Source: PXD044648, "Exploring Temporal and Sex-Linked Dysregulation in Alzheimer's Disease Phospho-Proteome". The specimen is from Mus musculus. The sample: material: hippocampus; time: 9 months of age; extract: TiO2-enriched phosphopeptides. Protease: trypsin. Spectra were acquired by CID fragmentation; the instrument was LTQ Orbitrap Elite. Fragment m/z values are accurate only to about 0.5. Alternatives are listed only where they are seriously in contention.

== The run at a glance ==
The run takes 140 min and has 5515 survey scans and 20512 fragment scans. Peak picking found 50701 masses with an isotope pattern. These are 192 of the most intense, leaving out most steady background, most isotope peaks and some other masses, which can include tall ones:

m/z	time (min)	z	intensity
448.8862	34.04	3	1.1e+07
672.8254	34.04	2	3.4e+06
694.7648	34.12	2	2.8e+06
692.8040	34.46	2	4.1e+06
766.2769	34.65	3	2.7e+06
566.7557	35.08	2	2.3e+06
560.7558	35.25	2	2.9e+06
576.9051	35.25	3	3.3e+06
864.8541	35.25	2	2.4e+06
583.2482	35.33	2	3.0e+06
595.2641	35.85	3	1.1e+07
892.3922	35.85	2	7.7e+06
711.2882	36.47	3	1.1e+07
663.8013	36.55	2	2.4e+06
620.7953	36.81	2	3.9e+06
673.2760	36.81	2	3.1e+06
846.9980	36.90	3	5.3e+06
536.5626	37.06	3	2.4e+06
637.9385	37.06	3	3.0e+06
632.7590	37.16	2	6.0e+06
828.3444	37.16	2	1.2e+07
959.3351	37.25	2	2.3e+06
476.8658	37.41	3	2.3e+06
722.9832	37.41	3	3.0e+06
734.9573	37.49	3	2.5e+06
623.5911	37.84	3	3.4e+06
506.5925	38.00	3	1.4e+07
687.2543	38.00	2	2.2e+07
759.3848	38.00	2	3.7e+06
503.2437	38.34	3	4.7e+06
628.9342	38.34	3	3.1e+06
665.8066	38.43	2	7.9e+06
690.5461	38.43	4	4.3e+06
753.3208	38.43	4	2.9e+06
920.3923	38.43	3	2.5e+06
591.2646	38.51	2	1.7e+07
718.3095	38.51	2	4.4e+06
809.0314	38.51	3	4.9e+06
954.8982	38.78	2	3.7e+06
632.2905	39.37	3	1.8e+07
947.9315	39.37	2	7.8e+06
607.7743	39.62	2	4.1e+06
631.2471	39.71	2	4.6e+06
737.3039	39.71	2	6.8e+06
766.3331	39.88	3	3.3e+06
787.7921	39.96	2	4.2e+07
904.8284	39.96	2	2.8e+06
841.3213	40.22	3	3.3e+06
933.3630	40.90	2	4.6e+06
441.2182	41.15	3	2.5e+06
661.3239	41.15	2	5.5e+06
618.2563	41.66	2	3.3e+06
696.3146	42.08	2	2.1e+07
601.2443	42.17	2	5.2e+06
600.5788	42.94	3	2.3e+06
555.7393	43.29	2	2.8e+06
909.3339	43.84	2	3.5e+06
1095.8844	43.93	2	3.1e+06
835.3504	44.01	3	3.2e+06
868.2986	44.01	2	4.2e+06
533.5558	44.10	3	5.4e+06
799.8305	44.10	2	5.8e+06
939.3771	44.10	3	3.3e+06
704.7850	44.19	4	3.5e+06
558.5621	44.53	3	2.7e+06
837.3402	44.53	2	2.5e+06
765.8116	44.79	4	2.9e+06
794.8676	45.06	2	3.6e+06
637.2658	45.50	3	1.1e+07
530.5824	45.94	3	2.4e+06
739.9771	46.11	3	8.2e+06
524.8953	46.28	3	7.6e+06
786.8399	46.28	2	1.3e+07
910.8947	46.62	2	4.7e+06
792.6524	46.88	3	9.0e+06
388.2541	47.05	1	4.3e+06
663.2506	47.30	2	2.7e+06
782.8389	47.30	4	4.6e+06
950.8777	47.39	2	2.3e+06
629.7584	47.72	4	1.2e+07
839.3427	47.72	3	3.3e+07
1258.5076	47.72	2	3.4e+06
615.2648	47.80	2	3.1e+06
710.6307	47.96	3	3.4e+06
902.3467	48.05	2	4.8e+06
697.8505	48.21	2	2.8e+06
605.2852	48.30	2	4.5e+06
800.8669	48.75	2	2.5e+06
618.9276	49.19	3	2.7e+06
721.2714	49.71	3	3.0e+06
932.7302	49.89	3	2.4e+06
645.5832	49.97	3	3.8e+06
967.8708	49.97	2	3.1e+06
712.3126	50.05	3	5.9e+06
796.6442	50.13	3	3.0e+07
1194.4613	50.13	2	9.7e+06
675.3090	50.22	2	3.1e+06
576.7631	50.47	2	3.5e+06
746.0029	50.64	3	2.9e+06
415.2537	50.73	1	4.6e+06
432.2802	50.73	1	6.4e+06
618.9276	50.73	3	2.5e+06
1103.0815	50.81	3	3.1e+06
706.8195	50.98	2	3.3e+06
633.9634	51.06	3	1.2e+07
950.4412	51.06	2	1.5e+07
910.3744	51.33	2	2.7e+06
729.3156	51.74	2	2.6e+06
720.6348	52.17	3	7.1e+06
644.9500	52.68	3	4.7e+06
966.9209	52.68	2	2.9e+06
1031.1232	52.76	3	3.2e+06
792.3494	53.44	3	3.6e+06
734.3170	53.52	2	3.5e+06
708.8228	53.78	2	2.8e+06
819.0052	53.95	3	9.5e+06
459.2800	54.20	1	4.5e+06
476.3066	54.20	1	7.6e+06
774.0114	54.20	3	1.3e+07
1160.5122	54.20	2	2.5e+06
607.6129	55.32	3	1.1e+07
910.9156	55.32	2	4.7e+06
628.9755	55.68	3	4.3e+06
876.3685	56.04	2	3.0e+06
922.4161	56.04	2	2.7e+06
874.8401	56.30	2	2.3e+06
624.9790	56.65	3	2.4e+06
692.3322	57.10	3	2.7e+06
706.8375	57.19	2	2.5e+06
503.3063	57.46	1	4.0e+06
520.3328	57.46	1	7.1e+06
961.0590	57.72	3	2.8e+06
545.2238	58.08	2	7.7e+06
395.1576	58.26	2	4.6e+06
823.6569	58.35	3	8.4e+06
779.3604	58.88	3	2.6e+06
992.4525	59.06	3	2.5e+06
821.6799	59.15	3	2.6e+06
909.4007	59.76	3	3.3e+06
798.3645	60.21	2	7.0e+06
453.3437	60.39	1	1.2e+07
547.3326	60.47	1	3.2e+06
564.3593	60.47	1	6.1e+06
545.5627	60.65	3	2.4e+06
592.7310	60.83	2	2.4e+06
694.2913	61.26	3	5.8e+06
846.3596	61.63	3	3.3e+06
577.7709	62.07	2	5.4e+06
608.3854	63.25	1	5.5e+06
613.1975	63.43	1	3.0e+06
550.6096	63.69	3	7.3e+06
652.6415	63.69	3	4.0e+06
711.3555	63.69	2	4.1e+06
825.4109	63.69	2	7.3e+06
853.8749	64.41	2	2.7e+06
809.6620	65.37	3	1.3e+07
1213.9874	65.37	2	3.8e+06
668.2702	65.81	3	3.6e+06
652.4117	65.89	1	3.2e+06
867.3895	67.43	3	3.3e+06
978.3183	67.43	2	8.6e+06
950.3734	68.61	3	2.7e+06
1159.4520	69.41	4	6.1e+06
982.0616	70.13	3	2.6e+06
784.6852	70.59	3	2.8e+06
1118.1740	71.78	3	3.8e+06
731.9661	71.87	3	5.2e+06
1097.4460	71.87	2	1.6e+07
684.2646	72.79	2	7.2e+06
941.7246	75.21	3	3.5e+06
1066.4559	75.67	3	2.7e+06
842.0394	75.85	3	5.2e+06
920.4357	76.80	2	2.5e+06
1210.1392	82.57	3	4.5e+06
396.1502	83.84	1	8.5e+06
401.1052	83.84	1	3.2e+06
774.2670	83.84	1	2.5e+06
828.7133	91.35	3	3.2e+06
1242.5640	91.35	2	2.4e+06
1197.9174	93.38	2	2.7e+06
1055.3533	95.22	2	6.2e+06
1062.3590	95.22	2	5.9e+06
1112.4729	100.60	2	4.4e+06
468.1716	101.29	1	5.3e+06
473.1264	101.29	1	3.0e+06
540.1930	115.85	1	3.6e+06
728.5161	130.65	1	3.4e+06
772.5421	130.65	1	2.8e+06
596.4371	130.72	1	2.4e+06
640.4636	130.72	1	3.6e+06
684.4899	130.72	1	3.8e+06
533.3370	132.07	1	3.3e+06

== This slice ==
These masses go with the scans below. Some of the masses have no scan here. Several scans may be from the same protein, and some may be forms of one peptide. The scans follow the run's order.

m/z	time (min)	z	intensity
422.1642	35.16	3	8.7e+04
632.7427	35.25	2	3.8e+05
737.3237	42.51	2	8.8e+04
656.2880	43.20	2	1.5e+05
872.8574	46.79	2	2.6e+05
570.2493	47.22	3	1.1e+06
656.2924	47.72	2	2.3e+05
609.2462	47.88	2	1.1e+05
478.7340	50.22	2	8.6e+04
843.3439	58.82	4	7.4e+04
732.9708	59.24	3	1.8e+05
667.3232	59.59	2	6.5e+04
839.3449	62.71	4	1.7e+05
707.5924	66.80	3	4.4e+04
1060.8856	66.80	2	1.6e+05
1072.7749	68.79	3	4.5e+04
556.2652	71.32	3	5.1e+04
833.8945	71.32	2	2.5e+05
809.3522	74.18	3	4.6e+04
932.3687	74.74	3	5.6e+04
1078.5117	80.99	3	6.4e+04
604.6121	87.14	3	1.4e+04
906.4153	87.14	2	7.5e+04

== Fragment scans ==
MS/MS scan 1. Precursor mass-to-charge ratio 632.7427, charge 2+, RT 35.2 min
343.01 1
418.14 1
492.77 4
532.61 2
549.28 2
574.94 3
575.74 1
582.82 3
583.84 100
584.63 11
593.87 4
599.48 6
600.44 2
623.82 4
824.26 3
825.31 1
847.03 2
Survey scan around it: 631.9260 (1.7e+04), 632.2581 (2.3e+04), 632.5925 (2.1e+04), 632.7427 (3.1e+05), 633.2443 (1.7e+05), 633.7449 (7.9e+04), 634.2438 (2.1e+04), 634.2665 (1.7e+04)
Labelled peaks: y3 418.14, y7 824.26, y8++ 492.77, y9++ 549.28, b3-H3PO4 343.01, p-H3PO4++ 583.84, p-H2O++ 623.82, y7 isotope 825.31
Candidates:
- S(+79.97)IC(+57.02)GPHDQDR | very likely

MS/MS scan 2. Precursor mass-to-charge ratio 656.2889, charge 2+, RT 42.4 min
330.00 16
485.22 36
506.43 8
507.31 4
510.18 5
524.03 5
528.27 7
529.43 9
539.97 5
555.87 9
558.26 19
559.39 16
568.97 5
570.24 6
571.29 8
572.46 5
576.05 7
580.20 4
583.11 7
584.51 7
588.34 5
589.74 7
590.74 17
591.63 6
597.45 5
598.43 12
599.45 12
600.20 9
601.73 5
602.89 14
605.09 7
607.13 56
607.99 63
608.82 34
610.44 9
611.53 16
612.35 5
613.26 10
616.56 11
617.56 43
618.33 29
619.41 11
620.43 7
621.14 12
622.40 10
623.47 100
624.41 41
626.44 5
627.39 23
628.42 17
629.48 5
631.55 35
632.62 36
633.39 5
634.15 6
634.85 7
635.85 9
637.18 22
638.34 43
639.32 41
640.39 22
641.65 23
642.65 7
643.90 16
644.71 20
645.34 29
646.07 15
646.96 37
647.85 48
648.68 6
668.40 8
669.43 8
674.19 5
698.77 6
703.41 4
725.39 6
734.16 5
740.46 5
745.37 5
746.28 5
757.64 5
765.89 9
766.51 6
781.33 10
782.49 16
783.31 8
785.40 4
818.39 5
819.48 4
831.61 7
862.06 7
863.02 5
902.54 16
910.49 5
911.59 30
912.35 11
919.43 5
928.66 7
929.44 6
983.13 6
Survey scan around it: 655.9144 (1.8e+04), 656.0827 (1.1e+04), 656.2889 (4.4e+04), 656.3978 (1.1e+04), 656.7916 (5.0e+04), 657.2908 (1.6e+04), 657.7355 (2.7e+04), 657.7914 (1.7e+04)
Labelled peaks: none made
Candidates: no reliable match

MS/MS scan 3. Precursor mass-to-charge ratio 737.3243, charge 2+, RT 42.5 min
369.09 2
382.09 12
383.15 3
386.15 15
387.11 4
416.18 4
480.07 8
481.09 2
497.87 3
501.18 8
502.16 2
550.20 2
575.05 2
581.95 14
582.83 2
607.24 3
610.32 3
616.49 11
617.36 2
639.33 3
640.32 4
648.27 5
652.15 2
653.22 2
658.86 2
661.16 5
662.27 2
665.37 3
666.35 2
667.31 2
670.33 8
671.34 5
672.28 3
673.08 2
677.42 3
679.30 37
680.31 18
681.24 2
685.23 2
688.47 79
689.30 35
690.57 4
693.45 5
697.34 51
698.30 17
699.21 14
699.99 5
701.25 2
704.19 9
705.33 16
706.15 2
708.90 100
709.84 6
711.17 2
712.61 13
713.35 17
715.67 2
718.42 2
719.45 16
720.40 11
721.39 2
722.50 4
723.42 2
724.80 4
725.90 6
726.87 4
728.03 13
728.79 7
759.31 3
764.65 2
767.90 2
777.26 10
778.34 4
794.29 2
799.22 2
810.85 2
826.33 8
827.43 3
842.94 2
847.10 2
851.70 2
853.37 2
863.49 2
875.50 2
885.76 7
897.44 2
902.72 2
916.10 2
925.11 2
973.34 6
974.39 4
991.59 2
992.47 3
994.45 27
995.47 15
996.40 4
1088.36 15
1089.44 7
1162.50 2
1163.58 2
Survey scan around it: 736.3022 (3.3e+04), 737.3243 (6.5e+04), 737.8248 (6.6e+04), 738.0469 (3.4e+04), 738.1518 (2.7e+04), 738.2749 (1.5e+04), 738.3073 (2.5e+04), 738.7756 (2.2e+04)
Labelled peaks: y3 386.15, y4 501.18, y6 697.34, y7 826.33, y9 994.45, y11 1162.50, y11++ 581.95, b5 480.07, b7 648.27, b8 777.26, b10 973.34, b11 1088.36, y3-NH3 369.09, y12-H3PO4++ 616.49, b5-H3PO4 382.09, b7-H3PO4 550.20, b8-H2O 759.31, b10-H3PO4 875.50, b8-H3PO4 or y6-H2O 679.30, p-H3PO4++ 688.47, b5-H3PO4 isotope 383.15, y3 isotope 387.11, b5 isotope 481.09, y4 isotope 502.16, y6 isotope 698.30, b8 isotope 778.34, y7 isotope 827.43, b10 isotope 974.39, y9 isotope 995.47, b11 isotope 1089.44, y11 isotope 1163.58
Candidates:
- SGS(+79.97)PAPAEPVDPNR | very likely
- S(+79.97)GSPAPAEPVDPNR | long shot

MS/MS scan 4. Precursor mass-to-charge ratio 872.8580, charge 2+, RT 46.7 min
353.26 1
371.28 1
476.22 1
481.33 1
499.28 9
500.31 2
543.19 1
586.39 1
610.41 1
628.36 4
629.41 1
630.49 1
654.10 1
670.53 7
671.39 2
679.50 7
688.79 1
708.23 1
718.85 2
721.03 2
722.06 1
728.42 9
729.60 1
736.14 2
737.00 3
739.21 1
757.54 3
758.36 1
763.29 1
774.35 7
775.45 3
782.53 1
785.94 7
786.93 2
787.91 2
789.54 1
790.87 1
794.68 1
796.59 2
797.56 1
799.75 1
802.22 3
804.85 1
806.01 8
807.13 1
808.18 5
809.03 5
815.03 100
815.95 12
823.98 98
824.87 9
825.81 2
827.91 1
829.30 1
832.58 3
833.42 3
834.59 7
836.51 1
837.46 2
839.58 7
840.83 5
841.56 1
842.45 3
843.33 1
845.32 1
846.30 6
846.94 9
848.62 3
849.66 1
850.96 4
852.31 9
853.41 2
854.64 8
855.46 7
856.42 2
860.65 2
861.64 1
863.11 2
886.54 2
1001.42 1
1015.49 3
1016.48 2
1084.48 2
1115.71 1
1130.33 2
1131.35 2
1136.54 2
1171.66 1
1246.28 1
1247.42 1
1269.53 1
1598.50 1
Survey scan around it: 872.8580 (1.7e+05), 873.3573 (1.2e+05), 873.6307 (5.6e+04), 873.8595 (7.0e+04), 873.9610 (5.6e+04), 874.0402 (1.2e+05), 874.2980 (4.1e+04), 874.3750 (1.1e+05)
Labelled peaks: y4 499.28, y5 628.36, y6 757.54, y8 1015.49, y11++ 728.42, y12++ 785.94, y9-H3PO4 1084.48, y11-H3PO4++ 679.50, y12-H3PO4++ 737.00, p-H3PO4++ 823.98, y4 isotope 500.31, y5 isotope 629.41, y6 isotope 758.36, y8 isotope 1016.48
Candidates:
- SSDWSS(+79.97)EEEEPVRK | toss-up
- SSDWS(+79.97)SEEEEPVRK | long shot

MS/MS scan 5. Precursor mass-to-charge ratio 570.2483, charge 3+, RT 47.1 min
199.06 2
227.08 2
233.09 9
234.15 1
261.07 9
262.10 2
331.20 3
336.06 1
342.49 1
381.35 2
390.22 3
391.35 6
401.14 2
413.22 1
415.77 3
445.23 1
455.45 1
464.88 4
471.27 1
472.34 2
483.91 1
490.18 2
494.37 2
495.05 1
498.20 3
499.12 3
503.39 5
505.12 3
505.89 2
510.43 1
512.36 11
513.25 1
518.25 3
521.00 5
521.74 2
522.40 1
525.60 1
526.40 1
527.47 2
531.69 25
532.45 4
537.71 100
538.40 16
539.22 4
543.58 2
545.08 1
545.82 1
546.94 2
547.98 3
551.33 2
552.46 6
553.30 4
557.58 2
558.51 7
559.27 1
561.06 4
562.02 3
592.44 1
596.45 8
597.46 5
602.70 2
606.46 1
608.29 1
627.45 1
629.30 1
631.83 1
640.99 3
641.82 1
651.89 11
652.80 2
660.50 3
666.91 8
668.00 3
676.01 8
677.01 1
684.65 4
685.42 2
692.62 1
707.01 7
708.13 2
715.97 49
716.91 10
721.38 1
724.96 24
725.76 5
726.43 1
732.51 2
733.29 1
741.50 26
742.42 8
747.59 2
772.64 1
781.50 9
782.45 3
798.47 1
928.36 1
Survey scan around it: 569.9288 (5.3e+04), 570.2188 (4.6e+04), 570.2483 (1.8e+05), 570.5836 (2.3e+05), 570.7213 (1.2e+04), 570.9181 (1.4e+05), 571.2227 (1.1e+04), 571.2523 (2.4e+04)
Labelled peaks: y3 331.20, y4 498.20, y7++ 391.35, y10++ 596.45, y11++ 660.50, y12++ 724.96, b2 261.07, b3 390.22, b4 518.25, y12-H3PO4++ 676.01, y12-H2O++ 715.97, y13-H3PO4++ 732.51, b7-H3PO4++ 415.77, b10-H3PO4++ 557.58, b11-H3PO4++ 640.99, a2 233.09, y7 or y13++ 781.50, p-H3PO4+++ 537.71
Candidates:
- FLEQSRS(+79.97)PSVS(+79.97)PSK | toss-up
- FLEQS(+79.97)RSPSVS(+79.97)PSK | long shot

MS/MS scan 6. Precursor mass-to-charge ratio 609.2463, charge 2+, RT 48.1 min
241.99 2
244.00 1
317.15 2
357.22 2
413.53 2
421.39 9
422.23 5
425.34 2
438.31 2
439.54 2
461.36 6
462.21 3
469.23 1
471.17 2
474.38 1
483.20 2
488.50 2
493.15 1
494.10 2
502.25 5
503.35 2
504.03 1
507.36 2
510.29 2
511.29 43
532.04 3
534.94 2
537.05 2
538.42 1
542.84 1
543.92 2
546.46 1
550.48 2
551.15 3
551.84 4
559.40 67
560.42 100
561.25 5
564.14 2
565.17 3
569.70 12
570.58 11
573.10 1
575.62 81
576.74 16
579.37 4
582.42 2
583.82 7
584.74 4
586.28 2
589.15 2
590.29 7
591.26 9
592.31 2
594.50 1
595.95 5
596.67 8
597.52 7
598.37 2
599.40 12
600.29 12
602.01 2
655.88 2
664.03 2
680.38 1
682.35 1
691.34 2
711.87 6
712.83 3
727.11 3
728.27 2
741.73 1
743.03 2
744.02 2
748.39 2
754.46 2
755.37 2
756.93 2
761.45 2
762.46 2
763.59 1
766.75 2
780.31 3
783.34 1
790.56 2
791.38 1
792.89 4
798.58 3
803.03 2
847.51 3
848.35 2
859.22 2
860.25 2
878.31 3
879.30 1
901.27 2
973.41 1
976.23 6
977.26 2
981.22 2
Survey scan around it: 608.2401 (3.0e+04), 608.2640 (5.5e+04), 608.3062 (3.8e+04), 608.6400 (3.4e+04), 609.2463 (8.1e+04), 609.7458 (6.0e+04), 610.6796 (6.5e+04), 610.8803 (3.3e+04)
Labelled peaks: y6 780.31, y8 976.23, y8-H3PO4 878.31, p-H3PO4++ 560.42, p-H2O++ 600.29, y8-H3PO4 isotope 879.30, y8 isotope 977.26
Candidates:
- GPSPVS(+79.97)S(+79.97)EGIK | near certain

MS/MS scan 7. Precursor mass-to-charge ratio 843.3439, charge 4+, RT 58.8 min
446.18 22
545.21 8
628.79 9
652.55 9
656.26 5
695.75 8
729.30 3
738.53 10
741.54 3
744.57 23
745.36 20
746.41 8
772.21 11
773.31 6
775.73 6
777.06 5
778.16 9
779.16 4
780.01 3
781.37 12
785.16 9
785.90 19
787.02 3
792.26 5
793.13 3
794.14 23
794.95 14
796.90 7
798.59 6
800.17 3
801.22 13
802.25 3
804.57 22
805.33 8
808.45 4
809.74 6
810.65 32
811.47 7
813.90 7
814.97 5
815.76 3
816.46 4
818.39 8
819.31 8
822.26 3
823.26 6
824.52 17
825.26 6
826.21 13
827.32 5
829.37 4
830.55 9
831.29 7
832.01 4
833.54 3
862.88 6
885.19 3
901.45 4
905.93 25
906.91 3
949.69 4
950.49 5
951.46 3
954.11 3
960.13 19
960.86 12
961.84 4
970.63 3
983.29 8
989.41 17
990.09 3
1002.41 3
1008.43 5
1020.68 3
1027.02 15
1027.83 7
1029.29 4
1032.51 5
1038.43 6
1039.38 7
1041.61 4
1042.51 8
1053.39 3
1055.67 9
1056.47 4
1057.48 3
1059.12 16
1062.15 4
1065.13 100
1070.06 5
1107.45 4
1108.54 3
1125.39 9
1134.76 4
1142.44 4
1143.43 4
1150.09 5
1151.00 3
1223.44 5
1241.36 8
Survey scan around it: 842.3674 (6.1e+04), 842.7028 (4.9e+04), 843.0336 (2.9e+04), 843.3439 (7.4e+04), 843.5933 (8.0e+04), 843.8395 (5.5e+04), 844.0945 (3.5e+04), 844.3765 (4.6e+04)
Labelled peaks: y7 785.16, y9 1029.29, b18+++ 628.79, b19+++ 652.55, b20++ 1042.51, b21+++ 738.53, b25+++ 905.93, b27+++ 989.41, b30+++ 1065.13, b16-H2O++ or b23+++ 824.52
Candidates:
- KKS(+79.97)PAT(+79.97)PQAKPDGAAGM(+15.99)AAEEEEDEYSGGLC(+57.02) | likely
- KKS(+79.97)PATPQAKPDGAAGM(+15.99)AAEEEEDEYS(+79.97)GGLC(+57.02) | long shot

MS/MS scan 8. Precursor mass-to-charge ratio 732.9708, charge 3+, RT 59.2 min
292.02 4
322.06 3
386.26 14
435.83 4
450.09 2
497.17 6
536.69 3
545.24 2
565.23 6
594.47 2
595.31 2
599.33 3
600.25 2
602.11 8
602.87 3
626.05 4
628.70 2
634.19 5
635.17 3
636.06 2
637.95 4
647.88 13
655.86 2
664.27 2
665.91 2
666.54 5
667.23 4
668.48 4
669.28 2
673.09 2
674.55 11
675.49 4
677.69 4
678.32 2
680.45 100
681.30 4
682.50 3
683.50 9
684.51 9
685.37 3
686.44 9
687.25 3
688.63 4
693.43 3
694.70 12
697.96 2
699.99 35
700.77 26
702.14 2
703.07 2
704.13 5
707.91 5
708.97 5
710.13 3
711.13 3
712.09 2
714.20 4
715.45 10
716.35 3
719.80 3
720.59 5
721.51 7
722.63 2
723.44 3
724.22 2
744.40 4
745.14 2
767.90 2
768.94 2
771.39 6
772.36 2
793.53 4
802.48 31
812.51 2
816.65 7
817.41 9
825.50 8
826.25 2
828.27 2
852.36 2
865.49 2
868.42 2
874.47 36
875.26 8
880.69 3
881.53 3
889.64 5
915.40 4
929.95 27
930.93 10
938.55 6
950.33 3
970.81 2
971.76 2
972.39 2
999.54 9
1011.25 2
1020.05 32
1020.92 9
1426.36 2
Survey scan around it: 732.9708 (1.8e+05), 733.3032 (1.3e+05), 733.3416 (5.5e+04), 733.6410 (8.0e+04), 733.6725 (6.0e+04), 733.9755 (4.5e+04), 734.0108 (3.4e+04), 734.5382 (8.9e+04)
Labelled peaks: y6 771.39, y6++ 386.26, y14++ 874.47, y15++ 938.55, y16++ 1020.05, y16+++ 680.45, b3 322.06, b4 450.09, b5 565.23, y12-H3PO4++ 686.44, y13-H3PO4++ 767.90, y15-H3PO4++ 889.64, y16-H3PO4+++ 647.88, y5 or y16-H2O+++ 674.55, p-H3PO4+++ 699.99, y6 isotope 772.36
Candidates:
- SAYQDYDS(+79.97)DSDVPEELKR | likely
- SAYQDYDSDS(+79.97)DVPEELKR | long shot

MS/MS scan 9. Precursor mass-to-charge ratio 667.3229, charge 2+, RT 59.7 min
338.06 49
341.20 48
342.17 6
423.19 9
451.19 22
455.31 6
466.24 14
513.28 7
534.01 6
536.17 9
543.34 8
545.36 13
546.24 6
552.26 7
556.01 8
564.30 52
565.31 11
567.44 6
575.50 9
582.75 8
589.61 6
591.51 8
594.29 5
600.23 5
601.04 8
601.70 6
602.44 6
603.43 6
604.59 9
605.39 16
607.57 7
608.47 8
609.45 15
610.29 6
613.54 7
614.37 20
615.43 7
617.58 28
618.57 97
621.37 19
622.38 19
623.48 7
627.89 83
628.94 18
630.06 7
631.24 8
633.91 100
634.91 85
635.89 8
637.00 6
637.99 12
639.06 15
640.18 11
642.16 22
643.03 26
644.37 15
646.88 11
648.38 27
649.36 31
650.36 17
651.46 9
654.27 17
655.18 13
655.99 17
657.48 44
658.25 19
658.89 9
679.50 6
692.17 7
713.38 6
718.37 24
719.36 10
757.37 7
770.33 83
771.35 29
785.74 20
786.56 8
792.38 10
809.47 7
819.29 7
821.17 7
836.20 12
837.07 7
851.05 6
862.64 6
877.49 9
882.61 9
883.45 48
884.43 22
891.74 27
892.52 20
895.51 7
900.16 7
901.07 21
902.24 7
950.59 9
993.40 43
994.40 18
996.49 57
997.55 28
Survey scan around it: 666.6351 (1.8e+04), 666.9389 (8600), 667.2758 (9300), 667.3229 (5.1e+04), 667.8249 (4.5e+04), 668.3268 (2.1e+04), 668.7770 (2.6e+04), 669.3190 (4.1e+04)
Labelled peaks: y3 341.20, y5 513.28, y6 642.16, y7 713.38, y8 770.33, y9 883.45, y10 996.49, b3 338.06, b4 451.19, b5 564.30, b6 621.37, b10 993.40, b5-H3PO4 466.24, b7-H3PO4 594.29, b10-H3PO4 895.51, a4 423.19, a5 536.17, p-H3PO4++ 618.57, b5 isotope 565.31, y8 isotope 771.35, y9 isotope 884.43, b10 isotope 994.40, y10 isotope 997.55
Candidates:
- S(+79.97)GIIIGAEGDPPK | near certain

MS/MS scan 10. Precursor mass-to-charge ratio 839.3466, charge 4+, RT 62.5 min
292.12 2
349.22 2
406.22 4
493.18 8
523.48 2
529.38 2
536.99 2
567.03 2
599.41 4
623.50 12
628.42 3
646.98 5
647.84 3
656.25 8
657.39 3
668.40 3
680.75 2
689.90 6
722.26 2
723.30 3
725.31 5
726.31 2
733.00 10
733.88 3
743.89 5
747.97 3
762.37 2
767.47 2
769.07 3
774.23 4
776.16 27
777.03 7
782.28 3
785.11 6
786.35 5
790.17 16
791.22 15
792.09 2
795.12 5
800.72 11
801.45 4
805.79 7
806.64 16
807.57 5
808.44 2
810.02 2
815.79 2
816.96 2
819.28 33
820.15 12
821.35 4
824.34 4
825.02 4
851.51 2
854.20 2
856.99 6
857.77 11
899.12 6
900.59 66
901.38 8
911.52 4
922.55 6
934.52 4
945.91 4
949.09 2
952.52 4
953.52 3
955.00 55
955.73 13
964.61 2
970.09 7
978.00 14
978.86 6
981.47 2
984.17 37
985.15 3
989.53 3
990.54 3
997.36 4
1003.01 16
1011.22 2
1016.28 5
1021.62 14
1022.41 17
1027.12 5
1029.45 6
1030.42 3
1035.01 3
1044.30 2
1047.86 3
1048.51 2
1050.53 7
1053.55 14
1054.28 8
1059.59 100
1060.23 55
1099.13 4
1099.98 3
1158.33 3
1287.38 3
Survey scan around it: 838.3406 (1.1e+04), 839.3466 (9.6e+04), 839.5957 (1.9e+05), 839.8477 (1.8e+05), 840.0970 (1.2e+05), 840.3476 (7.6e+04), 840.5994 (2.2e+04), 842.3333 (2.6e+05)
Labelled peaks: y2 292.12, y5 493.18, y6 656.25, y9 1029.45, y10 1158.33, y11 1287.38, b18++ 934.52, b18+++ 623.50, b21+++ 733.00, b22+++ 776.16, b23+++ 819.28, b24+++ 857.77, b26+++ 955.00, b27+++ 984.17, b28+++ 1003.01, b30+++ 1059.59, y6 isotope 657.39, y9 isotope 1030.42
Candidates:
- KKS(+79.97)PAT(+79.97)PQAKPDGAAGMAAEEEEDEYSGGLC(+57.02) | near certain

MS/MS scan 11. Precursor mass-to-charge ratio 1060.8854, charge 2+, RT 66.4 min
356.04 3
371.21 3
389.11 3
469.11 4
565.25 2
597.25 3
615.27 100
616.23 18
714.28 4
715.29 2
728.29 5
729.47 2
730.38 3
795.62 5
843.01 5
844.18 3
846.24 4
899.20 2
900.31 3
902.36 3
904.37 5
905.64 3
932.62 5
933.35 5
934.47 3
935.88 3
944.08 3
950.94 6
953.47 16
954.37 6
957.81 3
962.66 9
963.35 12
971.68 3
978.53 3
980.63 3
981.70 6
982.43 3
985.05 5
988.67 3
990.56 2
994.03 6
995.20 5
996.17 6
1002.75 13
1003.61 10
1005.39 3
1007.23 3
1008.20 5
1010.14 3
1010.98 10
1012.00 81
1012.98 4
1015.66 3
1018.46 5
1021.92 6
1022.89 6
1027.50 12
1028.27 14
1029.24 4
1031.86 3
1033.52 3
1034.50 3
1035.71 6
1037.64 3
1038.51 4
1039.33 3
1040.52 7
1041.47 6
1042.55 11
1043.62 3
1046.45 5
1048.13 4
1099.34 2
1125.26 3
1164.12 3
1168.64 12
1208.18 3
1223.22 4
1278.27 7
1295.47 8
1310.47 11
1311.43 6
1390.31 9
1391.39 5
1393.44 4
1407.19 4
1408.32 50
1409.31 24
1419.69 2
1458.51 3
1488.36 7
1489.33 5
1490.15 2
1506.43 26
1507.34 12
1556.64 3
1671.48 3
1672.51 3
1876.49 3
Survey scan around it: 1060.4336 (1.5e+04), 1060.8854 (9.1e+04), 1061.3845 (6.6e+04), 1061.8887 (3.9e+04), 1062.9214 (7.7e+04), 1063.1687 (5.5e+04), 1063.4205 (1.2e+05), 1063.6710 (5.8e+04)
Labelled peaks: y3 389.11, y5 615.27, y6 714.28, y10 1278.27, y11 1393.44, y13 1671.48, b5 565.25, b6 728.29, b8 1010.14, b9 1125.26, b11 1407.19, b12 1506.43, y3-H2O 371.21, y5-H2O 597.25, y11-H3PO4 1295.47, y12-H3PO4 1458.51, b9-H3PO4 1027.50, b11-NH3 1390.31, b12-H3PO4 1408.32, b12-H2O 1488.36, b16-H3PO4 1876.49, p-H3PO4++ 1012.00, y5 isotope 616.23, b6 isotope 729.47, b11-NH3 isotope 1391.39, b12-H3PO4 isotope 1409.31, b12 isotope 1507.34, y13 isotope 1672.51
Candidates:
- SAYQDYDS(+79.97)DS(+79.97)DVPEELK | near certain

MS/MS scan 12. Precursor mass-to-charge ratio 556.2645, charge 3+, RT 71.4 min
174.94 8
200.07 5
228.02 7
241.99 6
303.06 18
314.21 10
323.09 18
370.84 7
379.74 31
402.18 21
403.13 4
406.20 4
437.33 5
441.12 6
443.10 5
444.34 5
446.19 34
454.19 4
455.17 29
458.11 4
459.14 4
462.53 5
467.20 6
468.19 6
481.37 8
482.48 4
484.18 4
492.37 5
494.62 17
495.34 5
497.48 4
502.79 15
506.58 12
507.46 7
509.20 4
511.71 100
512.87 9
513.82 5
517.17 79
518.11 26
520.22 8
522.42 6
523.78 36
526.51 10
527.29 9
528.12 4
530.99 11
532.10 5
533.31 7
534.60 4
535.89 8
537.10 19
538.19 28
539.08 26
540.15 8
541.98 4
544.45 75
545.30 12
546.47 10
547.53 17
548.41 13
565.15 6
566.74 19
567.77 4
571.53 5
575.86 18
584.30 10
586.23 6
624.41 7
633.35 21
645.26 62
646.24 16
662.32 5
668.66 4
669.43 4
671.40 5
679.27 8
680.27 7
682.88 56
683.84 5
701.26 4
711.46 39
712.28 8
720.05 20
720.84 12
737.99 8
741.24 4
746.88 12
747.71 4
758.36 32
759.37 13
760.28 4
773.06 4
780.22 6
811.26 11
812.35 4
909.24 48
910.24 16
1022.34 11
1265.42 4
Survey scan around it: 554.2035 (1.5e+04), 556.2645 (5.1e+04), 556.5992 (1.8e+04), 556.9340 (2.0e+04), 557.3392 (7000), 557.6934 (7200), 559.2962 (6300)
Labelled peaks: y2 303.06, y3 402.18, y4 517.17, y5 645.26, y5++ 323.09, y6 758.36, y6++ 379.74, y8++ 494.62, b2 228.02, b5 565.15, b6 679.27, b7 780.22, b8 909.24, b8++ 455.17, b9 1022.34, b9++ 511.71, b10++ 575.86, b11 1265.42, b11++ 633.35, b12++ 682.88, b13++ 746.88, y12-H3PO4++ 671.40, y12-H2O++ 711.46, b5-H3PO4 467.20, b8-H3PO4 811.26, b8-H3PO4++ 406.20, b8-H2O++ 446.19, b9-H2O++ 502.79, b10-H2O++ 566.74, b11-H3PO4++ 584.30, a2 200.07, p-H3PO4+++ 523.78, y3 isotope 403.13, y4 isotope 518.11, y5 isotope 646.24, y6 isotope 759.37, b8-H3PO4 isotope 812.35, b8 isotope 910.24
Candidates:
- NLGS(+79.97)INTELQDVQR | near certain

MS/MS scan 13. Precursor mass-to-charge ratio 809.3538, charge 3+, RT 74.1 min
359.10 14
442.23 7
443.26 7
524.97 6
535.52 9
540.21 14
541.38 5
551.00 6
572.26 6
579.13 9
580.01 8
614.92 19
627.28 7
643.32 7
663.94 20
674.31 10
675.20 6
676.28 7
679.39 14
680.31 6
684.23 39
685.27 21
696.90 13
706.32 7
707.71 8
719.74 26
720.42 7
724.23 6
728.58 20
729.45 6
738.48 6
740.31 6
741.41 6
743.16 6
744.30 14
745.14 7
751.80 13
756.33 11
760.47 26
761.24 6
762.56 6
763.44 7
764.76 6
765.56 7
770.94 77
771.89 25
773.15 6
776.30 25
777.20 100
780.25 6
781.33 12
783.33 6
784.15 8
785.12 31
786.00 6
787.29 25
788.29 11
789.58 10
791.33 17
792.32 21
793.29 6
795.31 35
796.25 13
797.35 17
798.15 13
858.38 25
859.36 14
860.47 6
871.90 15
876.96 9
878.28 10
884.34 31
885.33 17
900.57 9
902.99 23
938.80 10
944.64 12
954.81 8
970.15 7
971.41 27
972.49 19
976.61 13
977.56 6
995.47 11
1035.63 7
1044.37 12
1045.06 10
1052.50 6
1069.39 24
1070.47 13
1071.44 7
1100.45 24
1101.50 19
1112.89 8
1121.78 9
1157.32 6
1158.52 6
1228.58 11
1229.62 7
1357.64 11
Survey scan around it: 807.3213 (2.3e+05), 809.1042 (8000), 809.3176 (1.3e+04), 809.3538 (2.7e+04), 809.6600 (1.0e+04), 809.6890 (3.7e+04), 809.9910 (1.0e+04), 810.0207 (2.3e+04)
Labelled peaks: y3 359.10, y4 540.21, y5 627.28, y6 684.23, y8 884.34, y10 1069.39, y13++ 663.94, y14++ 728.58, y15++ 785.12, y17++ 876.96, y20++ 1035.63, y22++ 1121.78, b7 674.31, b8 787.29, b9 858.38, b13 1228.58, b14 1357.64, b18++ 871.90, b19++ 900.57, y4-H3PO4 442.23, y7-H2O 795.31, b13++ or y13-H3PO4++ 614.92, b14++ or y14-H3PO4++ 679.39, b10 or y10-H3PO4 971.41, y11-H3PO4 or b11 1100.45, y4 isotope 541.38, y6 isotope 685.27, b8 isotope 788.29, b9 isotope 859.36, y8 isotope 885.33, y10 isotope 1070.47, b13 isotope 1229.62
Candidates:
- LAGDMGELALEGAEGQAEGST(+79.97)PDK | very likely
- LAGDMGELALEGAEGQAEGS(+79.97)TPDK | long shot

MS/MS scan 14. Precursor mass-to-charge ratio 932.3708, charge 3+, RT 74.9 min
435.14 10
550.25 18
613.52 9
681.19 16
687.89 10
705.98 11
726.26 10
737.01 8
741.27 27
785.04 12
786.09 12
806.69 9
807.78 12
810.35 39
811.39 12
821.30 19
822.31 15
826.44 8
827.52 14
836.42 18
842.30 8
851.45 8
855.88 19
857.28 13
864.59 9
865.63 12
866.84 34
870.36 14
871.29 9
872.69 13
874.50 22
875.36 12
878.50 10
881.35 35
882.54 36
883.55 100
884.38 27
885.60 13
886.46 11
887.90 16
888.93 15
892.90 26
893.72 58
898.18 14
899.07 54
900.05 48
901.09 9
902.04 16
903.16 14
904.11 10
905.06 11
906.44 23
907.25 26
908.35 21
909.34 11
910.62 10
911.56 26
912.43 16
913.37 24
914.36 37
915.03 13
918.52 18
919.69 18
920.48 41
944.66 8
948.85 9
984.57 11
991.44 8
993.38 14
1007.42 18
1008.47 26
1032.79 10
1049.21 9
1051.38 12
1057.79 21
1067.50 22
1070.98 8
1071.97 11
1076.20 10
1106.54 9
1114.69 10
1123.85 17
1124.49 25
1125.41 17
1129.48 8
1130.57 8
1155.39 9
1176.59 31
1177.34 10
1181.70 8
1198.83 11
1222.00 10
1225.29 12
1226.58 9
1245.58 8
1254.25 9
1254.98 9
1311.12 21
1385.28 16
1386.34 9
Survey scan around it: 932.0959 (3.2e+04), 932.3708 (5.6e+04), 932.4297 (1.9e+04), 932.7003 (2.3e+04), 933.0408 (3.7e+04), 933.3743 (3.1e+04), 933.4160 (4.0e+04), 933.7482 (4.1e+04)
Labelled peaks: y3 435.14, y4 550.25, y5 681.19, y6 810.35, y7 881.35, y9 1067.50, y10 1124.49, y14++ 705.98, y17++ 878.50, b10 1155.39, b16++ 836.42, b18++ 893.72, b25++ 1311.12, b15-H3PO4++ 737.01, b20-H3PO4++ 944.66, b24-H2O++ 1245.58, b7-NH3 or y16++ 821.30, b20++ or y8-NH3 993.38, y6 isotope 811.39, y10 isotope 1125.41
Candidates:
- VQEAQDS(+79.97)DSDTEGGATGGEAEMDFLR | toss-up
- VQEAQDSDS(+79.97)DTEGGATGGEAEMDFLR | long shot

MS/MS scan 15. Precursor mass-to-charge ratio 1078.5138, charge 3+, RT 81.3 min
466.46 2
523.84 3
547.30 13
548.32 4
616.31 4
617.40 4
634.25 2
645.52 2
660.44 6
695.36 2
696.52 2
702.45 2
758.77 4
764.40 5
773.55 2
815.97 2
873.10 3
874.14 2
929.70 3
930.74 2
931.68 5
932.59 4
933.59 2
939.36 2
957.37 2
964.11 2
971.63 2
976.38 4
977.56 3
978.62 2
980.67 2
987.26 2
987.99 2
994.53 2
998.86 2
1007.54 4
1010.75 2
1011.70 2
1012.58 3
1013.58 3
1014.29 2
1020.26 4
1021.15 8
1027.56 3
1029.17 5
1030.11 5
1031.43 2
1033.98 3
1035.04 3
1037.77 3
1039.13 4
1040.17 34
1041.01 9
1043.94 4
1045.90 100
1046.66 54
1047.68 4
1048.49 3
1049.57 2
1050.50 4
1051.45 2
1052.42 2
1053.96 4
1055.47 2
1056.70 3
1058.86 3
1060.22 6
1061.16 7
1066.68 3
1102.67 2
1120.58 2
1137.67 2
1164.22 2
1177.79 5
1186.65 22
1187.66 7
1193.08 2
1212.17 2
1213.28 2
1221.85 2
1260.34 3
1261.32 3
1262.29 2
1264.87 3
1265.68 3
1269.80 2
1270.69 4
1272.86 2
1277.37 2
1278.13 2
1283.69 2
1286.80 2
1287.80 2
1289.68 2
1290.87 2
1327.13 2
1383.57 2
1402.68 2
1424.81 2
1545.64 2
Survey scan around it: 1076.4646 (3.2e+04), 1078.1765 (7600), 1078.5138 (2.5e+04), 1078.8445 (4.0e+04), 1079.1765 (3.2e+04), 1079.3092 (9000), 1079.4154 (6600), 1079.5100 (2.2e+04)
Labelled peaks: none made
Candidates: no confident match

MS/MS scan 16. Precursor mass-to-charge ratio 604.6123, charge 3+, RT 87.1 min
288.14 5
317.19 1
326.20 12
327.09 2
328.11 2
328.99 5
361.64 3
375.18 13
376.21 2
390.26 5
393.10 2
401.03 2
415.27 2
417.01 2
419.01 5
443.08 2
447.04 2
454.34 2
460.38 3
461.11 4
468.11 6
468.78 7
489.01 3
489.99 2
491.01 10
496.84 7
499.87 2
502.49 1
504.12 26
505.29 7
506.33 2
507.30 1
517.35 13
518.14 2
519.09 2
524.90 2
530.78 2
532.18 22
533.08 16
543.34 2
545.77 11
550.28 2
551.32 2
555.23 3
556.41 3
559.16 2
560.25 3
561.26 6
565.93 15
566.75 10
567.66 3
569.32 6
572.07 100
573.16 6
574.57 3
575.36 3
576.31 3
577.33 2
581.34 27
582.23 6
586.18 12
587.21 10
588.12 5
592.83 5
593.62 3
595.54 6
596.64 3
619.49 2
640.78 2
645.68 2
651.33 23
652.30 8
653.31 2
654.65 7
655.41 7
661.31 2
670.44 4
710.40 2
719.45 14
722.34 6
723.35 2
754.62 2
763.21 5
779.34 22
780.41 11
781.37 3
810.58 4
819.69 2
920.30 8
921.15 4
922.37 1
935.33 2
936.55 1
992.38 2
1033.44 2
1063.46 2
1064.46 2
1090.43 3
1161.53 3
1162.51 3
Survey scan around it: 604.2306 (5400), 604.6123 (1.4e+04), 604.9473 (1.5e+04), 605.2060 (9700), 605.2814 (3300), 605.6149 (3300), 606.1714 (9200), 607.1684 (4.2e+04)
Labelled peaks: y2 288.14, y3 375.18, y5 651.33, y5++ 326.20, y6 722.34, y7 779.34, y10++ 561.26, b4 491.01, b8 920.30, b9++ 517.35, b10 1090.43, b10++ 545.77, b11 1161.53, b11++ 581.34, b13++ 719.45, b4-H3PO4 393.10, b10-H3PO4 992.38, b11-H3PO4 1063.46, b11-H3PO4++ 532.18, y9++ or y4 504.12, p-H3PO4+++ 572.07, y3 isotope 376.21, y6 isotope 723.35, y7 isotope 780.41, b8 isotope 921.15
Candidates:
- S(+79.97)PPESLNDLGAFESLR | very likely
- SPPES(+79.97)LNDLGAFESLR | long shot

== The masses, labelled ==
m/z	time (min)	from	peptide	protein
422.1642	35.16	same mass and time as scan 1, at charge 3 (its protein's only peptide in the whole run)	S(+79.97)IC(+57.02)GPHDQDR	Abcb1a (rests on one peptide)
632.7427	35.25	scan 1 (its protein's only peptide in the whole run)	S(+79.97)IC(+57.02)GPHDQDR	Abcb1a (rests on one peptide)
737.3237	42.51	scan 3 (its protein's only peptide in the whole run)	SGS(+79.97)PAPAEPVDPNR (site uncertain)	Baiap3 (rests on one peptide)
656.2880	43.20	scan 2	not assigned	-
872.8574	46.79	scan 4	SSDWSS(+79.97)EEEEPVRK (site uncertain)	Atl1
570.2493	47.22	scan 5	FLEQSRS(+79.97)PSVS(+79.97)PSK (site uncertain)	Vps50
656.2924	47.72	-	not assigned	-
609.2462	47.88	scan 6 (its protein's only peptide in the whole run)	GPSPVS(+79.97)S(+79.97)EGIK	Slc12a5 (rests on one peptide)
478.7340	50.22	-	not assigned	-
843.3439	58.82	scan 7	KKS(+79.97)PAT(+79.97)PQAKPDGAAGM(+15.99)AAEEEEDEYSGGLC(+57.02) (site uncertain)	Napg
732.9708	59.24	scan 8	SAYQDYDS(+79.97)DSDVPEELKR (site uncertain)	Vps50
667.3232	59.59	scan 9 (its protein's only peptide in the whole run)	S(+79.97)GIIIGAEGDPPK	Slc8a2 (rests on one peptide)
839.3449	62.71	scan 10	KKS(+79.97)PAT(+79.97)PQAKPDGAAGMAAEEEEDEYSGGLC(+57.02)	Napg
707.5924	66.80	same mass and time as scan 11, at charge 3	SAYQDYDS(+79.97)DS(+79.97)DVPEELK	Vps50
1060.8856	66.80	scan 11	SAYQDYDS(+79.97)DS(+79.97)DVPEELK	Vps50
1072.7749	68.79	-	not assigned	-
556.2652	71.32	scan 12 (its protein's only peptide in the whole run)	NLGS(+79.97)INTELQDVQR	Sec22b (rests on one peptide)
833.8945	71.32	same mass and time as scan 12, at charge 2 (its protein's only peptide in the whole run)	NLGS(+79.97)INTELQDVQR	Sec22b (rests on one peptide)
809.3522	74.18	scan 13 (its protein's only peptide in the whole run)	LAGDMGELALEGAEGQAEGST(+79.97)PDK (site uncertain)	Pkig (rests on one peptide)
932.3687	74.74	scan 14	VQEAQDS(+79.97)DSDTEGGATGGEAEMDFLR (site uncertain)	Sirt2
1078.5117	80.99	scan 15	not assigned	-
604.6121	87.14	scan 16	S(+79.97)PPESLNDLGAFESLR (site uncertain)	Vps50
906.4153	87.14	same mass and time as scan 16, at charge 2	S(+79.97)PPESLNDLGAFESLR (site uncertain)	Vps50

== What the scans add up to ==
- Scans 5, 8, 11 and 16: 4 peptides of Syndetin (Vps50, Q8CI71). These scans cover residues 15-30, 488-501 and 552-569 of its 964 residues.